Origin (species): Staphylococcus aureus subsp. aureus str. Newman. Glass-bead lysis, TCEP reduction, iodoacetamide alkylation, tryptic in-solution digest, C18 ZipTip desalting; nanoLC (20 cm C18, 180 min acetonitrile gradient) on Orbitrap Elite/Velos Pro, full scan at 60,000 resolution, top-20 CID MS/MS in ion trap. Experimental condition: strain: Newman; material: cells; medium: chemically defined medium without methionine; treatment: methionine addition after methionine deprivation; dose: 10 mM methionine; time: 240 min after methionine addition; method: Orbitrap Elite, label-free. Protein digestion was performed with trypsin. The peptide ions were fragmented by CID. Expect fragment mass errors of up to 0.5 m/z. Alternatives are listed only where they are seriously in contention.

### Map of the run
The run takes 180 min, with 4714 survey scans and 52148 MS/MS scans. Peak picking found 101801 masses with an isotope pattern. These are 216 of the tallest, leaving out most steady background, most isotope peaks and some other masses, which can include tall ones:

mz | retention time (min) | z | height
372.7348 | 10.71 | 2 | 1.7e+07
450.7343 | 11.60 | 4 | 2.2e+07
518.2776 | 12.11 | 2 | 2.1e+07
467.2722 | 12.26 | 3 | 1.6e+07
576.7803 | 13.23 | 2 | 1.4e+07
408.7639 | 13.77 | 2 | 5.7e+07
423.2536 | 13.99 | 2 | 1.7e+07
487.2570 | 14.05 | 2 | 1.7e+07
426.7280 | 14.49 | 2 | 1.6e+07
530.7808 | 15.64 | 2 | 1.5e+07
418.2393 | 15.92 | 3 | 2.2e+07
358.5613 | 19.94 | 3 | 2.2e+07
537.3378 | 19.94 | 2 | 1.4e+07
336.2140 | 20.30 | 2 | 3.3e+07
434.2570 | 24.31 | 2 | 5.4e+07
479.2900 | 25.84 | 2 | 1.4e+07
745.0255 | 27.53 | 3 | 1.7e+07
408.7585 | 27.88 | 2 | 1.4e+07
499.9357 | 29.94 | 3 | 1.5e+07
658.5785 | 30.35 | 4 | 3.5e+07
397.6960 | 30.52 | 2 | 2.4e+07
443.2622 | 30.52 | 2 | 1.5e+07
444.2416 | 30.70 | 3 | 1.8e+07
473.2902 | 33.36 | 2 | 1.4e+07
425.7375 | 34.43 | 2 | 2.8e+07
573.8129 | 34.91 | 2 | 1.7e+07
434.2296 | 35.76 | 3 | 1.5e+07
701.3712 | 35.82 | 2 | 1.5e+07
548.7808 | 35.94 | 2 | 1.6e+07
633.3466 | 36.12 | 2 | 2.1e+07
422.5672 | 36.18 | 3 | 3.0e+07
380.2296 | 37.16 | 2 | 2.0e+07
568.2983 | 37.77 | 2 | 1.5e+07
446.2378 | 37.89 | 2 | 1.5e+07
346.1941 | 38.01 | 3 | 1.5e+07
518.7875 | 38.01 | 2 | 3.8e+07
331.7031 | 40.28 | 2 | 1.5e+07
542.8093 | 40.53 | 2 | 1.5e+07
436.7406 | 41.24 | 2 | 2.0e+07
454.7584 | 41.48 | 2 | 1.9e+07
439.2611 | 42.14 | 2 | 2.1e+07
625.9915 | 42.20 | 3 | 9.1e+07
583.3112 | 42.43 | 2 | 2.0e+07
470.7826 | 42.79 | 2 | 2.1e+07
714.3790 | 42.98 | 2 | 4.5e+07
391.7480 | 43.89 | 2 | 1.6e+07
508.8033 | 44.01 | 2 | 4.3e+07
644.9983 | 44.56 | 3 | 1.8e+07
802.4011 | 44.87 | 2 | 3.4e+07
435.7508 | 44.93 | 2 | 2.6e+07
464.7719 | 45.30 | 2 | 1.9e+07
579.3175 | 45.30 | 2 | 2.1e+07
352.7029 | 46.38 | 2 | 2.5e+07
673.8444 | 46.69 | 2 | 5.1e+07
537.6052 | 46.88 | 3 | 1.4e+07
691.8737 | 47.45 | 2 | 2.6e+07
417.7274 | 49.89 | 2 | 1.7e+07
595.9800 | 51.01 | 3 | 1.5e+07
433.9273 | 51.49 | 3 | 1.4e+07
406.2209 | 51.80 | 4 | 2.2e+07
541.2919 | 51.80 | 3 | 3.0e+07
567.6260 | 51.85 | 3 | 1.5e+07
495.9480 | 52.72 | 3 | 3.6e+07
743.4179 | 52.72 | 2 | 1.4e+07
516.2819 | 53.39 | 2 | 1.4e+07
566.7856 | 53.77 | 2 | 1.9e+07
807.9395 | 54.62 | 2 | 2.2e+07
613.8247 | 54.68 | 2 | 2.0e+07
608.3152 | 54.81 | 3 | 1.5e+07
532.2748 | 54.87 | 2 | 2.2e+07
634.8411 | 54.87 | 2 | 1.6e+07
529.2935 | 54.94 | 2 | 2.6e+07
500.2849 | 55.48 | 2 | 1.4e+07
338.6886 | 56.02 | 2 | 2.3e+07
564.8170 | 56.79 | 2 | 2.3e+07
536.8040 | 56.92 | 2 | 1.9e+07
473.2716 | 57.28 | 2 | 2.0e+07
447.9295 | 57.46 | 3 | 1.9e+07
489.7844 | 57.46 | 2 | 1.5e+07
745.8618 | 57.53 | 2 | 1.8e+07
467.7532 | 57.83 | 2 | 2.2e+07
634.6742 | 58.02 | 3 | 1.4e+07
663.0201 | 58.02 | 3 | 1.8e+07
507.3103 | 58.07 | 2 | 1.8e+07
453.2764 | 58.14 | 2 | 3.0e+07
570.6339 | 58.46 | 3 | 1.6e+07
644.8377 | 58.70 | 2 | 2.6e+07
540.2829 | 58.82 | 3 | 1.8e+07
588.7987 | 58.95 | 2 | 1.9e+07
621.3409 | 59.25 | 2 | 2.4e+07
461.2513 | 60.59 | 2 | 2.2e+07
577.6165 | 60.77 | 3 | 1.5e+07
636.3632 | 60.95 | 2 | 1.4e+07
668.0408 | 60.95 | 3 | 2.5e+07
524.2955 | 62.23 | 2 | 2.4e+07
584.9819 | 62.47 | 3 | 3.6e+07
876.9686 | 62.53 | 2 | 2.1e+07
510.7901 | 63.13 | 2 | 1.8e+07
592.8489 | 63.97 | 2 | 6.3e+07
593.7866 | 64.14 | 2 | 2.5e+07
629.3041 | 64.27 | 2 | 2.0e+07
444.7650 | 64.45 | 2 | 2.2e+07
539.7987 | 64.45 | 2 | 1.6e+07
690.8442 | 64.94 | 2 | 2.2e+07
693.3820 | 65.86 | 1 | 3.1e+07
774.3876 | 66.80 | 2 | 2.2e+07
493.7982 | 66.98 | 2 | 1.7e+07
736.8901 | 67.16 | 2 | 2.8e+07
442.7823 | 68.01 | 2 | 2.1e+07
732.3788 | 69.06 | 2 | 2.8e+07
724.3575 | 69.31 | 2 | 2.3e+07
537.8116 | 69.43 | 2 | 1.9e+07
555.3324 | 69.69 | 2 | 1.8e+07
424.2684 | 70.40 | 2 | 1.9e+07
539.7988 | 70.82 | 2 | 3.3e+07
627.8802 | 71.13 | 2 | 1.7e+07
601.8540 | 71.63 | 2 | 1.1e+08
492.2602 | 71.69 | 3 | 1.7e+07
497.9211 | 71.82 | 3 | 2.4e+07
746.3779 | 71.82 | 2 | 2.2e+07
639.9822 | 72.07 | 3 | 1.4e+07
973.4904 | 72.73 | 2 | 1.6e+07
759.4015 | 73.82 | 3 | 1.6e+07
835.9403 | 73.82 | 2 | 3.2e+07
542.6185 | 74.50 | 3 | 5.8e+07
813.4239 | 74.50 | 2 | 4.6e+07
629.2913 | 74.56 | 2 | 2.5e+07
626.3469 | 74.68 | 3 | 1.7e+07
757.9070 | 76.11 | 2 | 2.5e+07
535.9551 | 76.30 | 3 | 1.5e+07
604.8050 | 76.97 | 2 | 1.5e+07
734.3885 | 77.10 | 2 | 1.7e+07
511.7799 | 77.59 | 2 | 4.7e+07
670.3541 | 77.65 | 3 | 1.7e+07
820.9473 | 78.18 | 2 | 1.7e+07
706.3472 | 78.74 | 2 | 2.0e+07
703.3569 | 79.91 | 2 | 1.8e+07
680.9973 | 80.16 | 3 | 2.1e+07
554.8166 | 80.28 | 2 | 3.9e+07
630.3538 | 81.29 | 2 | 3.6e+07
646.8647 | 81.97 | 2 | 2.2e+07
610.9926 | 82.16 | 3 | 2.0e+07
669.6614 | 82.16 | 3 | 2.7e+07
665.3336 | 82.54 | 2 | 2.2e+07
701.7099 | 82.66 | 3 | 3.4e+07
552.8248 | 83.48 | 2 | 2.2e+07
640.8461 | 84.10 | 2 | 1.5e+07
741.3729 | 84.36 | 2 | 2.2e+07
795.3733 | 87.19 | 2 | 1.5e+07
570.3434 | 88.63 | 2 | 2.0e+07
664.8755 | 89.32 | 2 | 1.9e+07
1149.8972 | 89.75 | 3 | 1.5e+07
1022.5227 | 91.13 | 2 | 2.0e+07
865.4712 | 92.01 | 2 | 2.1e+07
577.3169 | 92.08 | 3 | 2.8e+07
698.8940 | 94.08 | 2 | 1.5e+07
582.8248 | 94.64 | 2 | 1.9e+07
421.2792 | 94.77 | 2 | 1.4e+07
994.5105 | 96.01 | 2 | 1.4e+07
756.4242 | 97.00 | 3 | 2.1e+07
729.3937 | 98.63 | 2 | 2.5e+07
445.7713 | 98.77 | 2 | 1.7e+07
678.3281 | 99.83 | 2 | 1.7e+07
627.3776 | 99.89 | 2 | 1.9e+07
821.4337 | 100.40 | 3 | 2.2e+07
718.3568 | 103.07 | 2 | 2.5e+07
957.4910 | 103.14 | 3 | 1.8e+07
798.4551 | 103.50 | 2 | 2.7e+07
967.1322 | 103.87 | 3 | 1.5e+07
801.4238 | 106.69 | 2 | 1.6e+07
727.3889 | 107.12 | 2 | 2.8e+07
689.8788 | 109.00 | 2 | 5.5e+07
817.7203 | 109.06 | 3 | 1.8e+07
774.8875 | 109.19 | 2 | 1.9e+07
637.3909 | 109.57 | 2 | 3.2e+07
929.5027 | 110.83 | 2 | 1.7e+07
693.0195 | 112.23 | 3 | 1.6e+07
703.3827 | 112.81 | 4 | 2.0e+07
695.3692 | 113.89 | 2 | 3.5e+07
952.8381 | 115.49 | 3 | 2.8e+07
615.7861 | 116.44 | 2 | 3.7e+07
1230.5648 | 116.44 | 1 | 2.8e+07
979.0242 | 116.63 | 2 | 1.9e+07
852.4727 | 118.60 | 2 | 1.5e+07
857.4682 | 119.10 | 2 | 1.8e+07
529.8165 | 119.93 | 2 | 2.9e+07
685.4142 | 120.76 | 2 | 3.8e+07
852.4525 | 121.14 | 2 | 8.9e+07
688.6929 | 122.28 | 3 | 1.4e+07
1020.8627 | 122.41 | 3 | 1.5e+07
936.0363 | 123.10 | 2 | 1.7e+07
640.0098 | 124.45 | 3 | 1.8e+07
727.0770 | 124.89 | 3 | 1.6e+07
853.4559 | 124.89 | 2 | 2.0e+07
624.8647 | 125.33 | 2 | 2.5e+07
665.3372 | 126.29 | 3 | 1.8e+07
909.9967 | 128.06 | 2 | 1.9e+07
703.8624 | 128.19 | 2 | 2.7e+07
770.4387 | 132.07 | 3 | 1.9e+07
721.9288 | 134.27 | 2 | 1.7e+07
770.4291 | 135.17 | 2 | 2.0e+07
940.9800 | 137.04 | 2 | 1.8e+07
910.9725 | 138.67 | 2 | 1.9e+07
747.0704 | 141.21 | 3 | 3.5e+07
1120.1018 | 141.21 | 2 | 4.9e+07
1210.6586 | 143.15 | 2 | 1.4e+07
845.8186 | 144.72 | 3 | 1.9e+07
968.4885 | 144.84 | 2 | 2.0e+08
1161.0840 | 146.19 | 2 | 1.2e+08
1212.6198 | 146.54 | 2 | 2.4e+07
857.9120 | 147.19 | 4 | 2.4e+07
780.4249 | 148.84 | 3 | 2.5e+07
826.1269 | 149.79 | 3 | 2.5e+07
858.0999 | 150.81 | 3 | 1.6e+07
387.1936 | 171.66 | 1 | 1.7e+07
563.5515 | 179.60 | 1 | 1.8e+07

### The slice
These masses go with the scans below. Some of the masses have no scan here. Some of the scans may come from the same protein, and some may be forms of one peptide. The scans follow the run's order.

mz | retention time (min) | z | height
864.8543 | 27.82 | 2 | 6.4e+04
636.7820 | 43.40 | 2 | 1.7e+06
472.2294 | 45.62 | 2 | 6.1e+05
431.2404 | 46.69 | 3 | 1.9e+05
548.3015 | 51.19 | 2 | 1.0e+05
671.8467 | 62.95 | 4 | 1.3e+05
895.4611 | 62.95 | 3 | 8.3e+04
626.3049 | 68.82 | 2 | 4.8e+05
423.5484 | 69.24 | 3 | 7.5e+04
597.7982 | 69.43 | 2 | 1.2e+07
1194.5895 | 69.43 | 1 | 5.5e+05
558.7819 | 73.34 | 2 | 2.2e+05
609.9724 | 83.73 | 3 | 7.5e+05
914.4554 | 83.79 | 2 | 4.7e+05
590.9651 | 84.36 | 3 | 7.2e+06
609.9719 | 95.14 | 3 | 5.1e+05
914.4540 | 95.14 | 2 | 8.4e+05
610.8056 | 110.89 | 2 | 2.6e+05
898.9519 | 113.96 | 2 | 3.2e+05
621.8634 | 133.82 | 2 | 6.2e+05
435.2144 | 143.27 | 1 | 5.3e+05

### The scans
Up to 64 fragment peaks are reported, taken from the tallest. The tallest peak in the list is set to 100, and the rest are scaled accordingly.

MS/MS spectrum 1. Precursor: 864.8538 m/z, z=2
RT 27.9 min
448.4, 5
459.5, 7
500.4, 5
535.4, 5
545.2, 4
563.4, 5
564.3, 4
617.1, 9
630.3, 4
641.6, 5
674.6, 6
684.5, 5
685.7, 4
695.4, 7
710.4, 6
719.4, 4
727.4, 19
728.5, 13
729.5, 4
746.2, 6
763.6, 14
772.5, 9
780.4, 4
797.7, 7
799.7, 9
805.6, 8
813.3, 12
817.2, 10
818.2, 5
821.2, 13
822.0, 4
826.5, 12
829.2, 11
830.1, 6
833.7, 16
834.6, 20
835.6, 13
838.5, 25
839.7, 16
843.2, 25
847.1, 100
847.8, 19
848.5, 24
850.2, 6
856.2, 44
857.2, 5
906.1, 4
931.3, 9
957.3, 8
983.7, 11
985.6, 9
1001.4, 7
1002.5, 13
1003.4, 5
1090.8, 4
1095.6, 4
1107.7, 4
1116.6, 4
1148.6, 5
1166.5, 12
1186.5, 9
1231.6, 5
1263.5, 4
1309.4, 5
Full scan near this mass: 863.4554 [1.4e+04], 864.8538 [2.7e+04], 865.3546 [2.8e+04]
What each peak is: none made
First choice: unidentified

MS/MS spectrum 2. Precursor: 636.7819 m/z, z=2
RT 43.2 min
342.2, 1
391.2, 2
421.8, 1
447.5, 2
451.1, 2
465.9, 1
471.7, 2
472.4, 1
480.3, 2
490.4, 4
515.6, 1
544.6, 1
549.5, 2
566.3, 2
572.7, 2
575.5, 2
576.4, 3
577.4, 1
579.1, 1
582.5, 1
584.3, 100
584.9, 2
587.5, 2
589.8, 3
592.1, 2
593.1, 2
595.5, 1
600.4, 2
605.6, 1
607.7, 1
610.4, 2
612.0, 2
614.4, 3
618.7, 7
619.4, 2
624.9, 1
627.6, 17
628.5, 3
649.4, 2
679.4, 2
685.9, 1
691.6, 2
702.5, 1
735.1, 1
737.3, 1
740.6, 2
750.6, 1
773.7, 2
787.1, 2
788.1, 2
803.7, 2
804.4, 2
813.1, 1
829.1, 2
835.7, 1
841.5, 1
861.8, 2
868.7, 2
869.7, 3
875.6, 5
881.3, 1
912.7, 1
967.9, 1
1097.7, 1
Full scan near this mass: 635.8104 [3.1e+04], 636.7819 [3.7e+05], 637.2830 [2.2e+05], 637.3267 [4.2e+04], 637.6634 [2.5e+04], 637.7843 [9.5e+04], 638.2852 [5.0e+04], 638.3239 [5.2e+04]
What each peak is: none made
First choice: no reliable match

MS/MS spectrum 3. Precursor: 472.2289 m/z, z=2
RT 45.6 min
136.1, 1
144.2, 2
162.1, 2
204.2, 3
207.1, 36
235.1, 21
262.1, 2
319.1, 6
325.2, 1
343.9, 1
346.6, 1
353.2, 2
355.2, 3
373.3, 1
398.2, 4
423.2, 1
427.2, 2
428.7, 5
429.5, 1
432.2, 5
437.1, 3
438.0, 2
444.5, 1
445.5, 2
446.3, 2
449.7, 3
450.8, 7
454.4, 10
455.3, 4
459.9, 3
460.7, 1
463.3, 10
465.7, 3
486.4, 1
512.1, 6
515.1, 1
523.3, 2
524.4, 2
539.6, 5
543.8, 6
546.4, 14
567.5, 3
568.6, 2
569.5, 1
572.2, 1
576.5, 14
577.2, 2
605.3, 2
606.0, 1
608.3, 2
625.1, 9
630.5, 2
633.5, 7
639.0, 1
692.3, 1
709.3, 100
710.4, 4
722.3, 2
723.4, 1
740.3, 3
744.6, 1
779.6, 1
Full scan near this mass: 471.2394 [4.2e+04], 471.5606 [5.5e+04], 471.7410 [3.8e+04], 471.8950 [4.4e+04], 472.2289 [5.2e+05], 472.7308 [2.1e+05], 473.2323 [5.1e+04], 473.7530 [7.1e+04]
What each peak is: none made
First choice: unidentified

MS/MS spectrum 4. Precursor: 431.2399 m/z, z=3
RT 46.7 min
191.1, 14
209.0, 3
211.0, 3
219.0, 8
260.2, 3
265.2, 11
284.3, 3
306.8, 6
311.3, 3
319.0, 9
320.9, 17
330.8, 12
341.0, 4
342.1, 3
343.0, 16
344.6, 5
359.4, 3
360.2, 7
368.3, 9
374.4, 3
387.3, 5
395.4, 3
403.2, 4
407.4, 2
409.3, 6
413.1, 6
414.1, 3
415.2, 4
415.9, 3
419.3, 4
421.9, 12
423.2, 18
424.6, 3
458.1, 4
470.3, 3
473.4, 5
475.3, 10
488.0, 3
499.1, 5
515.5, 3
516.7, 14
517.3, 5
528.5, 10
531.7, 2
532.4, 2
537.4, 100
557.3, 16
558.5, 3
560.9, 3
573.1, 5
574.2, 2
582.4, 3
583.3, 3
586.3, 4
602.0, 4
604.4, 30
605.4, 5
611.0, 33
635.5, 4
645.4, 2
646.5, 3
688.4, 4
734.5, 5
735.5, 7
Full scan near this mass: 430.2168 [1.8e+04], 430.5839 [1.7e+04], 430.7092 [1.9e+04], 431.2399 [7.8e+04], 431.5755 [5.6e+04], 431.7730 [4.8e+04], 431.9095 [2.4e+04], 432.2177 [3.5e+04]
What each peak is:
- y_2 +LK, 260.2
- y_4 +NT, 475.3
- y_5 +E, 604.4
- y_6++ +M, 368.3
- y_9++ +KPI, 537.4
- y_10++ +F, 611.0
- b_2 +AF, 219.0
- b_5 +KPI, 557.3
- b_6 +M, 688.4
- b_9++ +ENT, 516.7
- y_9-H2O++, 528.5
- a_2, 191.1
- b_5 iso1, 558.5
- y_5 iso1, 605.4
First choice: AFKPIMENTLK, very high

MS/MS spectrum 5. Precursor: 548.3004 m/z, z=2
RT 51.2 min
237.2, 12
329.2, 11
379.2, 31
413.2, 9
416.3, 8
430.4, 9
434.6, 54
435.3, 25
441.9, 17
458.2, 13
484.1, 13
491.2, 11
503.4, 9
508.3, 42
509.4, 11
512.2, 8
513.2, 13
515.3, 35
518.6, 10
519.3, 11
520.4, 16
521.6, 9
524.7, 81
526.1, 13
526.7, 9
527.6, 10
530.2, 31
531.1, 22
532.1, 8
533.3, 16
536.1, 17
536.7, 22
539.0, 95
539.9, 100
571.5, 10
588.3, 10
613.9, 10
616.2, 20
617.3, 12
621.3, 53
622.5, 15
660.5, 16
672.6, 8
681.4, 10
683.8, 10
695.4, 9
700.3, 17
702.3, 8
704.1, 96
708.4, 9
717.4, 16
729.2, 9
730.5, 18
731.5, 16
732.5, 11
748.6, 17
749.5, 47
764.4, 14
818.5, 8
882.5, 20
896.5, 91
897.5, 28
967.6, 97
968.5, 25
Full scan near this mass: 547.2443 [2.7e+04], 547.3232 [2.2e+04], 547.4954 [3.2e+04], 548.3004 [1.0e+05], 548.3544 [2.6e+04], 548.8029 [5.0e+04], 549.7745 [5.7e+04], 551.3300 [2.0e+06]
What each peak is:
- y_3 +FGR, 379.2
- y_4 +E, 508.3
- y_5 +I, 621.3
- y_6 +Q, 749.5
- y_7 +F, 896.5
- y_8 +A, 967.6
- b_5, 588.3
- b_6 +E, 717.4
- b_3-H2O, 329.2
- b_4-NH3, 458.2
- precursor-H2O++, 539.0
- y_4 iso1, 509.4
- y_5 iso1, 622.5
- y_7 iso1, 897.5
- y_8 iso1, 968.5
First choice: KAFQIEFGR, very high

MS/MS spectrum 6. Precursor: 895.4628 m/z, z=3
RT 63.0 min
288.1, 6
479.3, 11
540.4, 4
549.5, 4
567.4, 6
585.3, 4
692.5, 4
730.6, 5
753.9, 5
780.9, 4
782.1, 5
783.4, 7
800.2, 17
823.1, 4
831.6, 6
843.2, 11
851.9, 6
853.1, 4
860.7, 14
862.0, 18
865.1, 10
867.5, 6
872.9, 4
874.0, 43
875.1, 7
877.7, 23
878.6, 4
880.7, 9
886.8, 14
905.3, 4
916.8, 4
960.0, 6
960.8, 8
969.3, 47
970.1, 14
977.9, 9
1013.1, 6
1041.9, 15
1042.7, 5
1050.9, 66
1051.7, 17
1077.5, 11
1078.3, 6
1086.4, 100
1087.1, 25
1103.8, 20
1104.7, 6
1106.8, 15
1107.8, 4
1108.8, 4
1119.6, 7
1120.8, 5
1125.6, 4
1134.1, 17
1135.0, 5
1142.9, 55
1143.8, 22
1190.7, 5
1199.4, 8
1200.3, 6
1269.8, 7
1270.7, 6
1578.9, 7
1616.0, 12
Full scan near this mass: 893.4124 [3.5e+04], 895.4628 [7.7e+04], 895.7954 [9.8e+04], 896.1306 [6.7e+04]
What each peak is:
- y_4, 479.3
- y_8, 880.7
- y_10 +PE, 1106.8
- y_17++, 969.3
- y_18++ +Y, 1050.9
- y_19++ +A, 1086.4
- y_20++ +L, 1142.9
- y_21++ +I, 1199.4
- y_21+++, 800.2
- y_22+++ +E, 843.2
- b_3 +TGE, 288.1
- b_6 +ILA, 585.3
- b_10, 1119.6
- b_14, 1578.9
- b_20++, 1103.8
- b_23++ +FGK, 1269.8
- y_18-H2O++, 1041.9
- b_6-H2O, 567.4
- b_7-H2O, 730.6
- y_19-H2O++ or y_19-NH3++, 1077.5
- y_20-H2O++ or y_20-NH3++, 1134.1
- y_10 iso1, 1107.8
- b_10 iso1, 1120.8
First choice: TGEILAYSQRPTFNPETGKDFGKK, high

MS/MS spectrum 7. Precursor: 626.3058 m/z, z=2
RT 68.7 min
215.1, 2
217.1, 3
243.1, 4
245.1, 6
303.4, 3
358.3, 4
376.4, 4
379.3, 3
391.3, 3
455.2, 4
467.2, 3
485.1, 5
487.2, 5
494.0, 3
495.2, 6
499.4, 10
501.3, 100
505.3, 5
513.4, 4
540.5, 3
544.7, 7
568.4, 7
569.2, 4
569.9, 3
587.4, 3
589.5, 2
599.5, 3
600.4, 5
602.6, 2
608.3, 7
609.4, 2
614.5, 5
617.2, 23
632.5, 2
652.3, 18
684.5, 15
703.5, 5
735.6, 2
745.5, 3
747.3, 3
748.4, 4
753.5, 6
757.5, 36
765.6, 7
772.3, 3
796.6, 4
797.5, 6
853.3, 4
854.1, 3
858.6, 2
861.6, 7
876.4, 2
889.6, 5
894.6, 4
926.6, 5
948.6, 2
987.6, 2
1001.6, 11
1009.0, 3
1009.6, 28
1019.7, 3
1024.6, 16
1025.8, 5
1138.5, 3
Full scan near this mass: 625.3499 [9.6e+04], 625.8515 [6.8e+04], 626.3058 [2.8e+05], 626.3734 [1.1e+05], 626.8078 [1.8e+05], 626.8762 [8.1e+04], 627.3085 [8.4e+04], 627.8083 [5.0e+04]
What each peak is:
- y_3 +TAK[+57.0215], 376.4
- y_4 +E, 505.3
- y_5 +F, 652.3
- y_6 +L, 765.6
- y_7 +E, 894.6
- y_8 +D, 1009.6
- y_9 +E, 1138.5
- b_2 +IE, 243.1
- b_4 +DE, 487.2
- b_5 +L, 600.4
- b_7 +FE, 876.4
- precursor-H2O++, 617.2
First choice: IEDELFETAK[+57.0215], low; IEDELFE[+57.0215]TAK, very low

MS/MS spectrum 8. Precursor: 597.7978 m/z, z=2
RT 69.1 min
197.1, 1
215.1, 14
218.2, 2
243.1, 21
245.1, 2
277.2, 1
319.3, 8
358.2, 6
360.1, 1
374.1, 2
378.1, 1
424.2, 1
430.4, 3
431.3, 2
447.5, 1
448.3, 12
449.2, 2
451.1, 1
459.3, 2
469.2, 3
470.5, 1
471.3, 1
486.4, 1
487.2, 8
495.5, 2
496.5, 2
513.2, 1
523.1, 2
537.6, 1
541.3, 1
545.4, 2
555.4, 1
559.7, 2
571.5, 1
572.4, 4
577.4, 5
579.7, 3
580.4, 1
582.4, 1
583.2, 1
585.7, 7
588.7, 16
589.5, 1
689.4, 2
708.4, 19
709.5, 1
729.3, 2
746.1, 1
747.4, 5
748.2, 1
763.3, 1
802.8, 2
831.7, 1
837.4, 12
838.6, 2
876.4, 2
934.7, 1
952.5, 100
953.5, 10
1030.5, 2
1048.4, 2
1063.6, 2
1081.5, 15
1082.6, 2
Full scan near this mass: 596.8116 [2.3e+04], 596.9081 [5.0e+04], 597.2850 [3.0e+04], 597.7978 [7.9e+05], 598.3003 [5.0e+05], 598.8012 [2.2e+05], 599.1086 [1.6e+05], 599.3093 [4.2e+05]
What each peak is:
- y_3 +TAK, 319.3
- y_4 +E, 448.3
- y_6 +LF, 708.4
- y_7 +E, 837.4
- y_8 +D, 952.5
- y_9 +E, 1081.5
- b_2 +IE, 243.1
- b_3 +D, 358.2
- b_4 +E, 487.2
- b_6 +LF, 747.4
- b_7 +E, 876.4
- y_4-H2O, 430.4
- y_5-H2O, 577.4
- y_9-H2O, 1063.6
- b_4-H2O, 469.2
- b_6-H2O, 729.3
- a_2, 215.1
- a_4, 459.3
- a_5, 572.4
- precursor-H2O++, 588.7
- y_4 iso1, 449.2
- y_6 iso1, 709.5
- b_6 iso1, 748.2
- y_7 iso1, 838.6
- y_8 iso1, 953.5
- y_9 iso1, 1082.6
First choice: IEDELFETAK, very high

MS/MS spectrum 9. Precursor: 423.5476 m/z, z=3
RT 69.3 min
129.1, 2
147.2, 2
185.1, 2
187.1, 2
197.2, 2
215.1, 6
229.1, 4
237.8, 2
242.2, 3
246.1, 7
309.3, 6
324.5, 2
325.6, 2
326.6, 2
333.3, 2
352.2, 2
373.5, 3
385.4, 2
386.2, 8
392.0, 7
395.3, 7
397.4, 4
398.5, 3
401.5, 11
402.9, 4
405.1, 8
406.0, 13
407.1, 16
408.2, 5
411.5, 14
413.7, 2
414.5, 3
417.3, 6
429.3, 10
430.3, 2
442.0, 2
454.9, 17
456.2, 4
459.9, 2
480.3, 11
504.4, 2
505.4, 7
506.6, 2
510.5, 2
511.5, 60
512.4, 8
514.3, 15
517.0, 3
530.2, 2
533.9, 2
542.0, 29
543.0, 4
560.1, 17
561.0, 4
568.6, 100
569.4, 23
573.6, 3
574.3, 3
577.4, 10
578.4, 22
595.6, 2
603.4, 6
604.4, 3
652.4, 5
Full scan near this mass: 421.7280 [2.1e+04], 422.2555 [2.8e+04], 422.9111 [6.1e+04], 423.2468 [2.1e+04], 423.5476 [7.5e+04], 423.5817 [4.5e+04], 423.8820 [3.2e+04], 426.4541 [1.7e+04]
What each peak is:
- y_2 +WK, 333.3
- y_3 +F, 480.3
- y_5 +GD, 652.4
- y_8++ +YPD, 514.3
- y_9++ +K, 578.4
- b_2 +LK, 242.2
- b_3 +Y, 405.1
First choice: LKYPDGDFWK, very high

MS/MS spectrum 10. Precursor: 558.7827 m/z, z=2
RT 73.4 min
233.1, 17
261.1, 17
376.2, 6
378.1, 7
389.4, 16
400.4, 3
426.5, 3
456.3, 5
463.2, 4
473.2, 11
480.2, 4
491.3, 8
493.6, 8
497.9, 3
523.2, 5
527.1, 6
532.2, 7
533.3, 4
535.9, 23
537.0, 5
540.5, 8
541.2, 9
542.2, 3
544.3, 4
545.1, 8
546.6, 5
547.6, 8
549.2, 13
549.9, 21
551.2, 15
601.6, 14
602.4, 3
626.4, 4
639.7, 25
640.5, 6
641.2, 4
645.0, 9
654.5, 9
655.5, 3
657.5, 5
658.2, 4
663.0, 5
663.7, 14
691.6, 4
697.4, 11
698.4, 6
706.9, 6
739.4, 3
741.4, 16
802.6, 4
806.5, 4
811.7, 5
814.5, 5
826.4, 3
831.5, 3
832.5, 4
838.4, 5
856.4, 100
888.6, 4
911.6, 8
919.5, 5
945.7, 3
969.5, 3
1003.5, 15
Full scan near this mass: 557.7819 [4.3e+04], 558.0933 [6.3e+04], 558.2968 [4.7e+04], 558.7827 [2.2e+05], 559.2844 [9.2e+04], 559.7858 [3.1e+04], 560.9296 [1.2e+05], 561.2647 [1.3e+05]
What each peak is:
- y_4, 378.1
- y_5 +L, 491.3
- y_6 +Y, 654.5
- y_7 +S, 741.4
- y_8 +D, 856.4
- y_9 +F, 1003.5
- b_2 +IF, 261.1
- b_3 +D, 376.2
- b_4 +S, 463.2
- b_5 +Y, 626.4
- b_6 +L, 739.4
- b_7 +S, 826.4
- y_5-H2O, 473.2
- y_8-H2O, 838.4
- a_2, 233.1
- precursor-H2O++, 549.9
- y_6 iso1, 655.5
First choice: IFDSYLSGSK, very high

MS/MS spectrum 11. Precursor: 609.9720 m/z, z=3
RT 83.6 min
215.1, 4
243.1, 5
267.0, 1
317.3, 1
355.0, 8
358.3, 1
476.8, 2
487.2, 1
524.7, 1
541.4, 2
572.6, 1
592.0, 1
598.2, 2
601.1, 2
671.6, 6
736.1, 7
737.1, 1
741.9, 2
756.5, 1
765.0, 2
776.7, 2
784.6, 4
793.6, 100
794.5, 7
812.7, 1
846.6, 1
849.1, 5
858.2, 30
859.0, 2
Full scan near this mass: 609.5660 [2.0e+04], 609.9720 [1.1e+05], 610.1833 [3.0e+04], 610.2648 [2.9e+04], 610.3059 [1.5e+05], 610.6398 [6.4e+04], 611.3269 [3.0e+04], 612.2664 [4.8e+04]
What each peak is:
- y_9++, 541.4
- y_11++ +LF, 671.6
- y_12++ +E, 736.1
- y_13++ +D, 793.6
- y_14++ +E, 858.2
- b_2 +IE, 243.1
- y_14-H2O++, 849.1
- a_2, 215.1
First choice: IEDELFETAK[+57.0215]YDGIK, low; IEDELFETAKYD[+57.0215]GIK, very low

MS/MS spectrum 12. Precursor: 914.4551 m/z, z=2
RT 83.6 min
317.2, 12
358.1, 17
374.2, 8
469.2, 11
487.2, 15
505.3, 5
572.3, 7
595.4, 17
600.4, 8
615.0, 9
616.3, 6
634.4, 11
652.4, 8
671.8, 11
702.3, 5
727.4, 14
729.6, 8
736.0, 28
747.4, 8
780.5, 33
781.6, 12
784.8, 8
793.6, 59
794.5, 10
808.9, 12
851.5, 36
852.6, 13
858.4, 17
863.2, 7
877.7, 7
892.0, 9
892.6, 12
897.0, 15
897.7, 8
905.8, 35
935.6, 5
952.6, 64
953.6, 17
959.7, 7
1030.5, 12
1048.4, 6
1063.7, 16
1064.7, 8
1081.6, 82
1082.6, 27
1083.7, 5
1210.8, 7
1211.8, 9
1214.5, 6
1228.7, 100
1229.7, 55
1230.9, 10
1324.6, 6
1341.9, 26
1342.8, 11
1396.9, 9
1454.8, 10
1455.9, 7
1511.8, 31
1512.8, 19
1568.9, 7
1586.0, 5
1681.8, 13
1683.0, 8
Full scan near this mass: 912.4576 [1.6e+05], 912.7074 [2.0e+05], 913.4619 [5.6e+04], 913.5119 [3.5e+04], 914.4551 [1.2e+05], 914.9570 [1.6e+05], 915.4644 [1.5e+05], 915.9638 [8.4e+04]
Relative to scan 8, this peptide measures about 633.31 Da heavier. The peaks in common include scan 8's b_3, b_4 and b_6. Shifted by that mass: that scan's y_3 to 952.6 (y_8 here), y_4 to 1081.6 (y_9 here), y_6 to 1341.9 (y_11 here), y_8 to 1586.0 (y_13 here).
What each peak is:
- y_3 +GIK, 317.2
- y_5 +YD, 595.4
- y_6 +K[+57.0215], 780.5
- y_7 +A, 851.5
- y_8 +T, 952.6
- y_9 +E, 1081.6
- y_10 +F, 1228.7
- y_10++, 615.0
- y_11 +L, 1341.9
- y_12++ +E, 736.0
- y_13 +D, 1586.0
- y_13++, 793.6
- b_3 +IED, 358.1
- b_4 +E, 487.2
- b_5 +L, 600.4
- b_6 +F, 747.4
- b_9 +ETA, 1048.4
- b_11 +K[+57.0215]Y, 1396.9
- b_12 +D, 1511.8
- b_14 +GI, 1681.8
- y_8-NH3, 935.6
- y_10-H2O, 1210.8
- y_11-NH3, 1324.6
- b_4-H2O, 469.2
- b_6-H2O, 729.6
- b_8-H2O, 959.7
- b_9-H2O, 1030.5
- a_5, 572.3
- b_7-H2O or y_14++, 858.4
- precursor-H2O++, 905.8
- y_6 iso1, 781.6
- y_7 iso1, 852.6
- y_8 iso1, 953.6
- y_9 iso1, 1082.6
- y_10 iso1, 1229.7
- y_11 iso1, 1342.8
- b_12 iso1, 1512.8
- b_14 iso1, 1683.0
First choice: IEDELFETAK[+57.0215]YDGIK, low; IEDELFETAKYD[+57.0215]GIK, very low

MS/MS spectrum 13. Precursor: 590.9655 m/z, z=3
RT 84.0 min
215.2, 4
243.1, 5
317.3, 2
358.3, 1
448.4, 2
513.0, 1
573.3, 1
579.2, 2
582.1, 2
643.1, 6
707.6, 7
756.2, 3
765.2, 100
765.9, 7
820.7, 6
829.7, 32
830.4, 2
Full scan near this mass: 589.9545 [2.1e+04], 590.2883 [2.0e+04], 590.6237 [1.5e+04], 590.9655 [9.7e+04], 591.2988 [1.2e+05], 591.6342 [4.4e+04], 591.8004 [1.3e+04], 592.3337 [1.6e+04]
What each peak is:
- y_3 +GIK, 317.3
- y_11++, 643.1
- y_12++ +E, 707.6
- y_13++ +D, 765.2
- y_14++ +E, 829.7
- b_2 +IE, 243.1
- b_3 +D, 358.3
- y_14-H2O++, 820.7
- a_2, 215.2
First choice: IEDELFETAKYDGIK, low; IEDELYETAKFDGIK, low

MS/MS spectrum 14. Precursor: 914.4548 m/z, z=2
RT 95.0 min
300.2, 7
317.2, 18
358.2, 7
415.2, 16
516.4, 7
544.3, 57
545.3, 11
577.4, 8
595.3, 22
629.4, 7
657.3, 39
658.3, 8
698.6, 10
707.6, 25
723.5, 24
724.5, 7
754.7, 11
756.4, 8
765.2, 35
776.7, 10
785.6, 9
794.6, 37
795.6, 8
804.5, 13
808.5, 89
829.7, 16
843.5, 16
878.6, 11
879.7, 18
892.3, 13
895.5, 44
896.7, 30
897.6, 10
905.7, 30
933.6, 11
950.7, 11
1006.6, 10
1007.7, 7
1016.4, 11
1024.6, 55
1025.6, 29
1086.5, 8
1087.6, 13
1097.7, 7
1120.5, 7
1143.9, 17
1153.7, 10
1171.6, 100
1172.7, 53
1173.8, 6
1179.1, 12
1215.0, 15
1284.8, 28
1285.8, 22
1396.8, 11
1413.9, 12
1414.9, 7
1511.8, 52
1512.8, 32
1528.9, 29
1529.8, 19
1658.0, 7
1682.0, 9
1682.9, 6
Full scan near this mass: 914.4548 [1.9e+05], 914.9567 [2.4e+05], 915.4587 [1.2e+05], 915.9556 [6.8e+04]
What each peak is:
- y_3 +GIK, 317.2
- y_5 +YD, 595.3
- y_6 +K, 723.5
- y_7 +A, 794.6
- y_8 +T, 895.5
- y_9 +E, 1024.6
- y_10 +F, 1171.6
- y_11 +L, 1284.8
- y_12 +E, 1413.9
- y_12++, 707.6
- y_13 +D, 1528.9
- y_13++, 765.2
- y_14 +E, 1658.0
- y_14++, 829.7
- b_3 +[+57.0215]-IED, 415.2
- b_4 +E, 544.3
- b_5 +L, 657.3
- b_6 +F, 804.5
- b_7 +E, 933.6
- b_11, 1396.8
- b_12 +D, 1511.8
- b_14 +GI, 1682.0
- y_8-NH3, 878.6
- y_10-H2O, 1153.7
- y_12-H2O++, 698.6
- b_8-H2O, 1016.4
- b_9-H2O, 1087.6
- a_4, 516.4
- a_5, 629.4
- y_5-H2O or y_10-H2O++, 577.4
- precursor-H2O++, 905.7
- b_4 iso1, 545.3
- b_5 iso1, 658.3
- y_6 iso1, 724.5
- y_7 iso1, 795.6
- y_8 iso1, 896.7
- y_9 iso1, 1025.6
- y_10 iso1, 1172.7
- y_11 iso1, 1285.8
- y_12 iso1, 1414.9
- b_12 iso1, 1512.8
- y_13 iso1, 1529.8
- b_14 iso1, 1682.9
First choice: [+57.0215]-IEDELFETAKYDGIK, high

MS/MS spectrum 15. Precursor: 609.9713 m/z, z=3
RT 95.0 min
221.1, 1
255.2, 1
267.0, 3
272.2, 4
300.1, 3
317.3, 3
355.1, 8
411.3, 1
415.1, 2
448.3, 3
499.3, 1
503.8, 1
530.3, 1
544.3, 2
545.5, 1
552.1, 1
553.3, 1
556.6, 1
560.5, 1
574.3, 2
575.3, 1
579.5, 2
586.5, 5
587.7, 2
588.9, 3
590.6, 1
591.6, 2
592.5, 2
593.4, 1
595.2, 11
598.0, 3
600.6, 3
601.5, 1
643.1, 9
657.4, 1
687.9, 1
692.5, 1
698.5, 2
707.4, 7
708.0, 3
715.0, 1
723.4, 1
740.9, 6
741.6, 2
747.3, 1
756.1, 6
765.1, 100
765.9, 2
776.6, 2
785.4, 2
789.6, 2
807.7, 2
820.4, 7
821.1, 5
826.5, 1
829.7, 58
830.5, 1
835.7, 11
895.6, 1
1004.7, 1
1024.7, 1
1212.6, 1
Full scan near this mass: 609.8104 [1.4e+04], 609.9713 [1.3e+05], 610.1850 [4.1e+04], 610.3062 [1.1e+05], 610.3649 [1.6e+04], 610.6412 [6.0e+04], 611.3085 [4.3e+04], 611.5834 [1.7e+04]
The same neutral mass as scan 14, in a different charge state and at about the same time. Shared peaks include scan 14's b_3, y_3, y_5, y_12++, y_13++ and y_14++.
What each peak is:
- y_3 +GIK, 317.3
- y_5 +YD, 595.2
- y_8++ +TAK, 448.3
- y_10++ +FE, 586.5
- y_11++ +L, 643.1
- y_12++ +E, 707.4
- y_13++ +D, 765.1
- y_14++ +E, 829.7
- b_3 +[+57.0215]-IED, 415.1
- y_14-H2O++, 820.4
- a_2, 272.2
First choice: [+57.0215]-IEDELFETAKYDGIK, high

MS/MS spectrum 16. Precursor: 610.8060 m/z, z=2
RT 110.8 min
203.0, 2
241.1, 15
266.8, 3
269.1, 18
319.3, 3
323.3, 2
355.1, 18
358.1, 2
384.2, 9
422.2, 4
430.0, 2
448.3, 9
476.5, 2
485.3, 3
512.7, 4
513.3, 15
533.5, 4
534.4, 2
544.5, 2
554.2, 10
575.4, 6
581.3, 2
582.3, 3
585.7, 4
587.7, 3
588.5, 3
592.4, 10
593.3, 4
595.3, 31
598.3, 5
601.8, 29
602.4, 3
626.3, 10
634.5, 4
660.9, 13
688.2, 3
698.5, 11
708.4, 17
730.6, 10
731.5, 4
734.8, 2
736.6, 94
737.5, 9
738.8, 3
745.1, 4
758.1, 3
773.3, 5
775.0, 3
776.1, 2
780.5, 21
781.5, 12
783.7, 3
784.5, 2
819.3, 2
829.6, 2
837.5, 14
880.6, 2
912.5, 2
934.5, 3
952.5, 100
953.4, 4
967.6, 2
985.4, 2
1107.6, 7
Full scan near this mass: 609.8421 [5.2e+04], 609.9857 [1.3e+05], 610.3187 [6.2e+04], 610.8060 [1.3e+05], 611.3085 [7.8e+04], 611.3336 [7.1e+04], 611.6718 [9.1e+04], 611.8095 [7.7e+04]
What each peak is: none made
First choice: no reliable match

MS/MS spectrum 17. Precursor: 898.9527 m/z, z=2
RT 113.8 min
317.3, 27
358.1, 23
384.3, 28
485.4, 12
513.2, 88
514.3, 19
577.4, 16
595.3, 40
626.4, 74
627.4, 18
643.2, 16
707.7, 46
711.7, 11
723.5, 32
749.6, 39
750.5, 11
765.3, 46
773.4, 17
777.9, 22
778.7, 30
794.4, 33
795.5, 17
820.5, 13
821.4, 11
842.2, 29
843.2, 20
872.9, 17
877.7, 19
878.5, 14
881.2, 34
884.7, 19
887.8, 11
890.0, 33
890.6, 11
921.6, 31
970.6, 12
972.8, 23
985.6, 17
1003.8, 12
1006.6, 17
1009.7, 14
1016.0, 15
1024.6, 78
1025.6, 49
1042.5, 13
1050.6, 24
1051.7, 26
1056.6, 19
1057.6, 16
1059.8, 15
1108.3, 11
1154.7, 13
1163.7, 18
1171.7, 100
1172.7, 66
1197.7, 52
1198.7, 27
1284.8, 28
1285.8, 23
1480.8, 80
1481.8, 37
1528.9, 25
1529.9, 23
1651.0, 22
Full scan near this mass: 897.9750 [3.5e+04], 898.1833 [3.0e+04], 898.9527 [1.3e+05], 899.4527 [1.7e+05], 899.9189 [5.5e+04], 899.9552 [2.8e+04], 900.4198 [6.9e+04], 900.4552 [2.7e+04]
Compared with scan 15, the neutral mass is about 31.00 Da lighter. Shared peaks include that scan's y_3, y_5, y_11++, y_12++ and y_13++. Moved by the same mass: scan 15's b_3 to 384.3.
What each peak is:
- y_3 +GIK, 317.3
- y_5 +YD, 595.3
- y_6 +K, 723.5
- y_7 +A, 794.4
- y_9 +ET, 1024.6
- y_10 +F, 1171.7
- y_11 +L, 1284.8
- y_11++, 643.2
- y_12++ +E, 707.7
- y_13 +D, 1528.9
- y_13++, 765.3
- b_3 +[+26.0157]-IED, 384.3
- b_4 +E, 513.2
- b_5 +L, 626.4
- b_6 +F, 773.4
- b_12, 1480.8
- y_9-H2O, 1006.6
- y_10-NH3, 1154.7
- b_8-H2O, 985.6
- b_9-H2O, 1056.6
- a_4, 485.4
- y_5-H2O or y_10-H2O++, 577.4
- precursor-H2O++, 890.0
- b_4 iso1, 514.3
- b_5 iso1, 627.4
- y_7 iso1, 795.5
- y_9 iso1, 1025.6
- b_9-H2O iso1, 1057.6
- y_10 iso1, 1172.7
- y_11 iso1, 1285.8
- b_12 iso1, 1481.8
- y_13 iso1, 1529.9
First choice: [+26.0157]-IEDELFETAKYDGIK, moderate

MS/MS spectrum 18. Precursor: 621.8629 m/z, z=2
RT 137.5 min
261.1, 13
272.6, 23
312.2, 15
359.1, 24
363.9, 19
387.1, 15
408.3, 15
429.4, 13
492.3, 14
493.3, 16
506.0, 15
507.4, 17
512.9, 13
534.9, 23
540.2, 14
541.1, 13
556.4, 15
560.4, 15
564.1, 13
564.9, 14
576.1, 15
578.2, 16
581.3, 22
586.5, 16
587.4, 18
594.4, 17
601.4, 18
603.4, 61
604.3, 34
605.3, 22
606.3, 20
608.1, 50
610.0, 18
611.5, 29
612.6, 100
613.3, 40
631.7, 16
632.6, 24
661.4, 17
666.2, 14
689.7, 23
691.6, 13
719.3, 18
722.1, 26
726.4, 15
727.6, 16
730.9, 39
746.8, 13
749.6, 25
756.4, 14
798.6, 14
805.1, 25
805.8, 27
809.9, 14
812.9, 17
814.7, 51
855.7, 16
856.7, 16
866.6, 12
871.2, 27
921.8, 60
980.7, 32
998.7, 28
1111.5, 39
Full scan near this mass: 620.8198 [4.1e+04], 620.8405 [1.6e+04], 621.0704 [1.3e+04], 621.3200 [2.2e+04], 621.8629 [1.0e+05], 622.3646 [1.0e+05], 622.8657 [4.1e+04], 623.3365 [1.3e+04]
What each peak is: none made
First choice: unassigned

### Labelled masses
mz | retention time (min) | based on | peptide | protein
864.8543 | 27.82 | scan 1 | unassigned | -
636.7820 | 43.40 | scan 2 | unassigned | -
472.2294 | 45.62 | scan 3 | unassigned | -
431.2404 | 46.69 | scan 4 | AFKPIMENTLK | pbpA
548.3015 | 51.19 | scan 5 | KAFQIEFGR | pbpA
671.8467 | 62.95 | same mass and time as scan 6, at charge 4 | TGEILAYSQRPTFNPETGKDFGKK | pbpA
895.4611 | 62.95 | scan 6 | TGEILAYSQRPTFNPETGKDFGKK | pbpA
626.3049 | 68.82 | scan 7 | IEDELFETAK[+57.0215] (only a guess) | eno, if the peptide is right
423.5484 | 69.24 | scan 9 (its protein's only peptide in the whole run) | LKYPDGDFWK | spxH (rests on one peptide)
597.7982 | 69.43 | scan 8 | IEDELFETAK | eno
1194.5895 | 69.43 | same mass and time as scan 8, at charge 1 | IEDELFETAK | eno
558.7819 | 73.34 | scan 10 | IFDSYLSGSK | pbpA
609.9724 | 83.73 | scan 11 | IEDELFETAK[+57.0215]YDGIK (only a guess) | eno, if the peptide is right
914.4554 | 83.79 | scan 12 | IEDELFETAK[+57.0215]YDGIK (uncertain) | eno, if the peptide is right
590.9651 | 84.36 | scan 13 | IEDELFETAKYDGIK (uncertain) | eno, if the peptide is right
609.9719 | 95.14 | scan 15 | [+57.0215]-IEDELFETAKYDGIK | eno
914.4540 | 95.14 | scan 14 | [+57.0215]-IEDELFETAKYDGIK | eno
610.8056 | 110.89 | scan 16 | unassigned | -
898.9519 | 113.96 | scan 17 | [+26.0157]-IEDELFETAKYDGIK (uncertain) | eno, if the peptide is right
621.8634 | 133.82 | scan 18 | unassigned | -
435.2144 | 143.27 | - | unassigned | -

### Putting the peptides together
- Scans 4, 5, 6 and 10: 4 peptides of Penicillin-binding protein 1 (pbpA, A0A0H3K8A4). These scans cover residues 132-140, 202-211, 277-300 and 573-583 of its 744 residues.
- Scans 8, 14 and 15: 2 peptides of Enolase (eno, A6QF85). These scans cover residues 413-427 of its 434 residues. Scans 7, 11, 12, 13 and 17 may belong here too.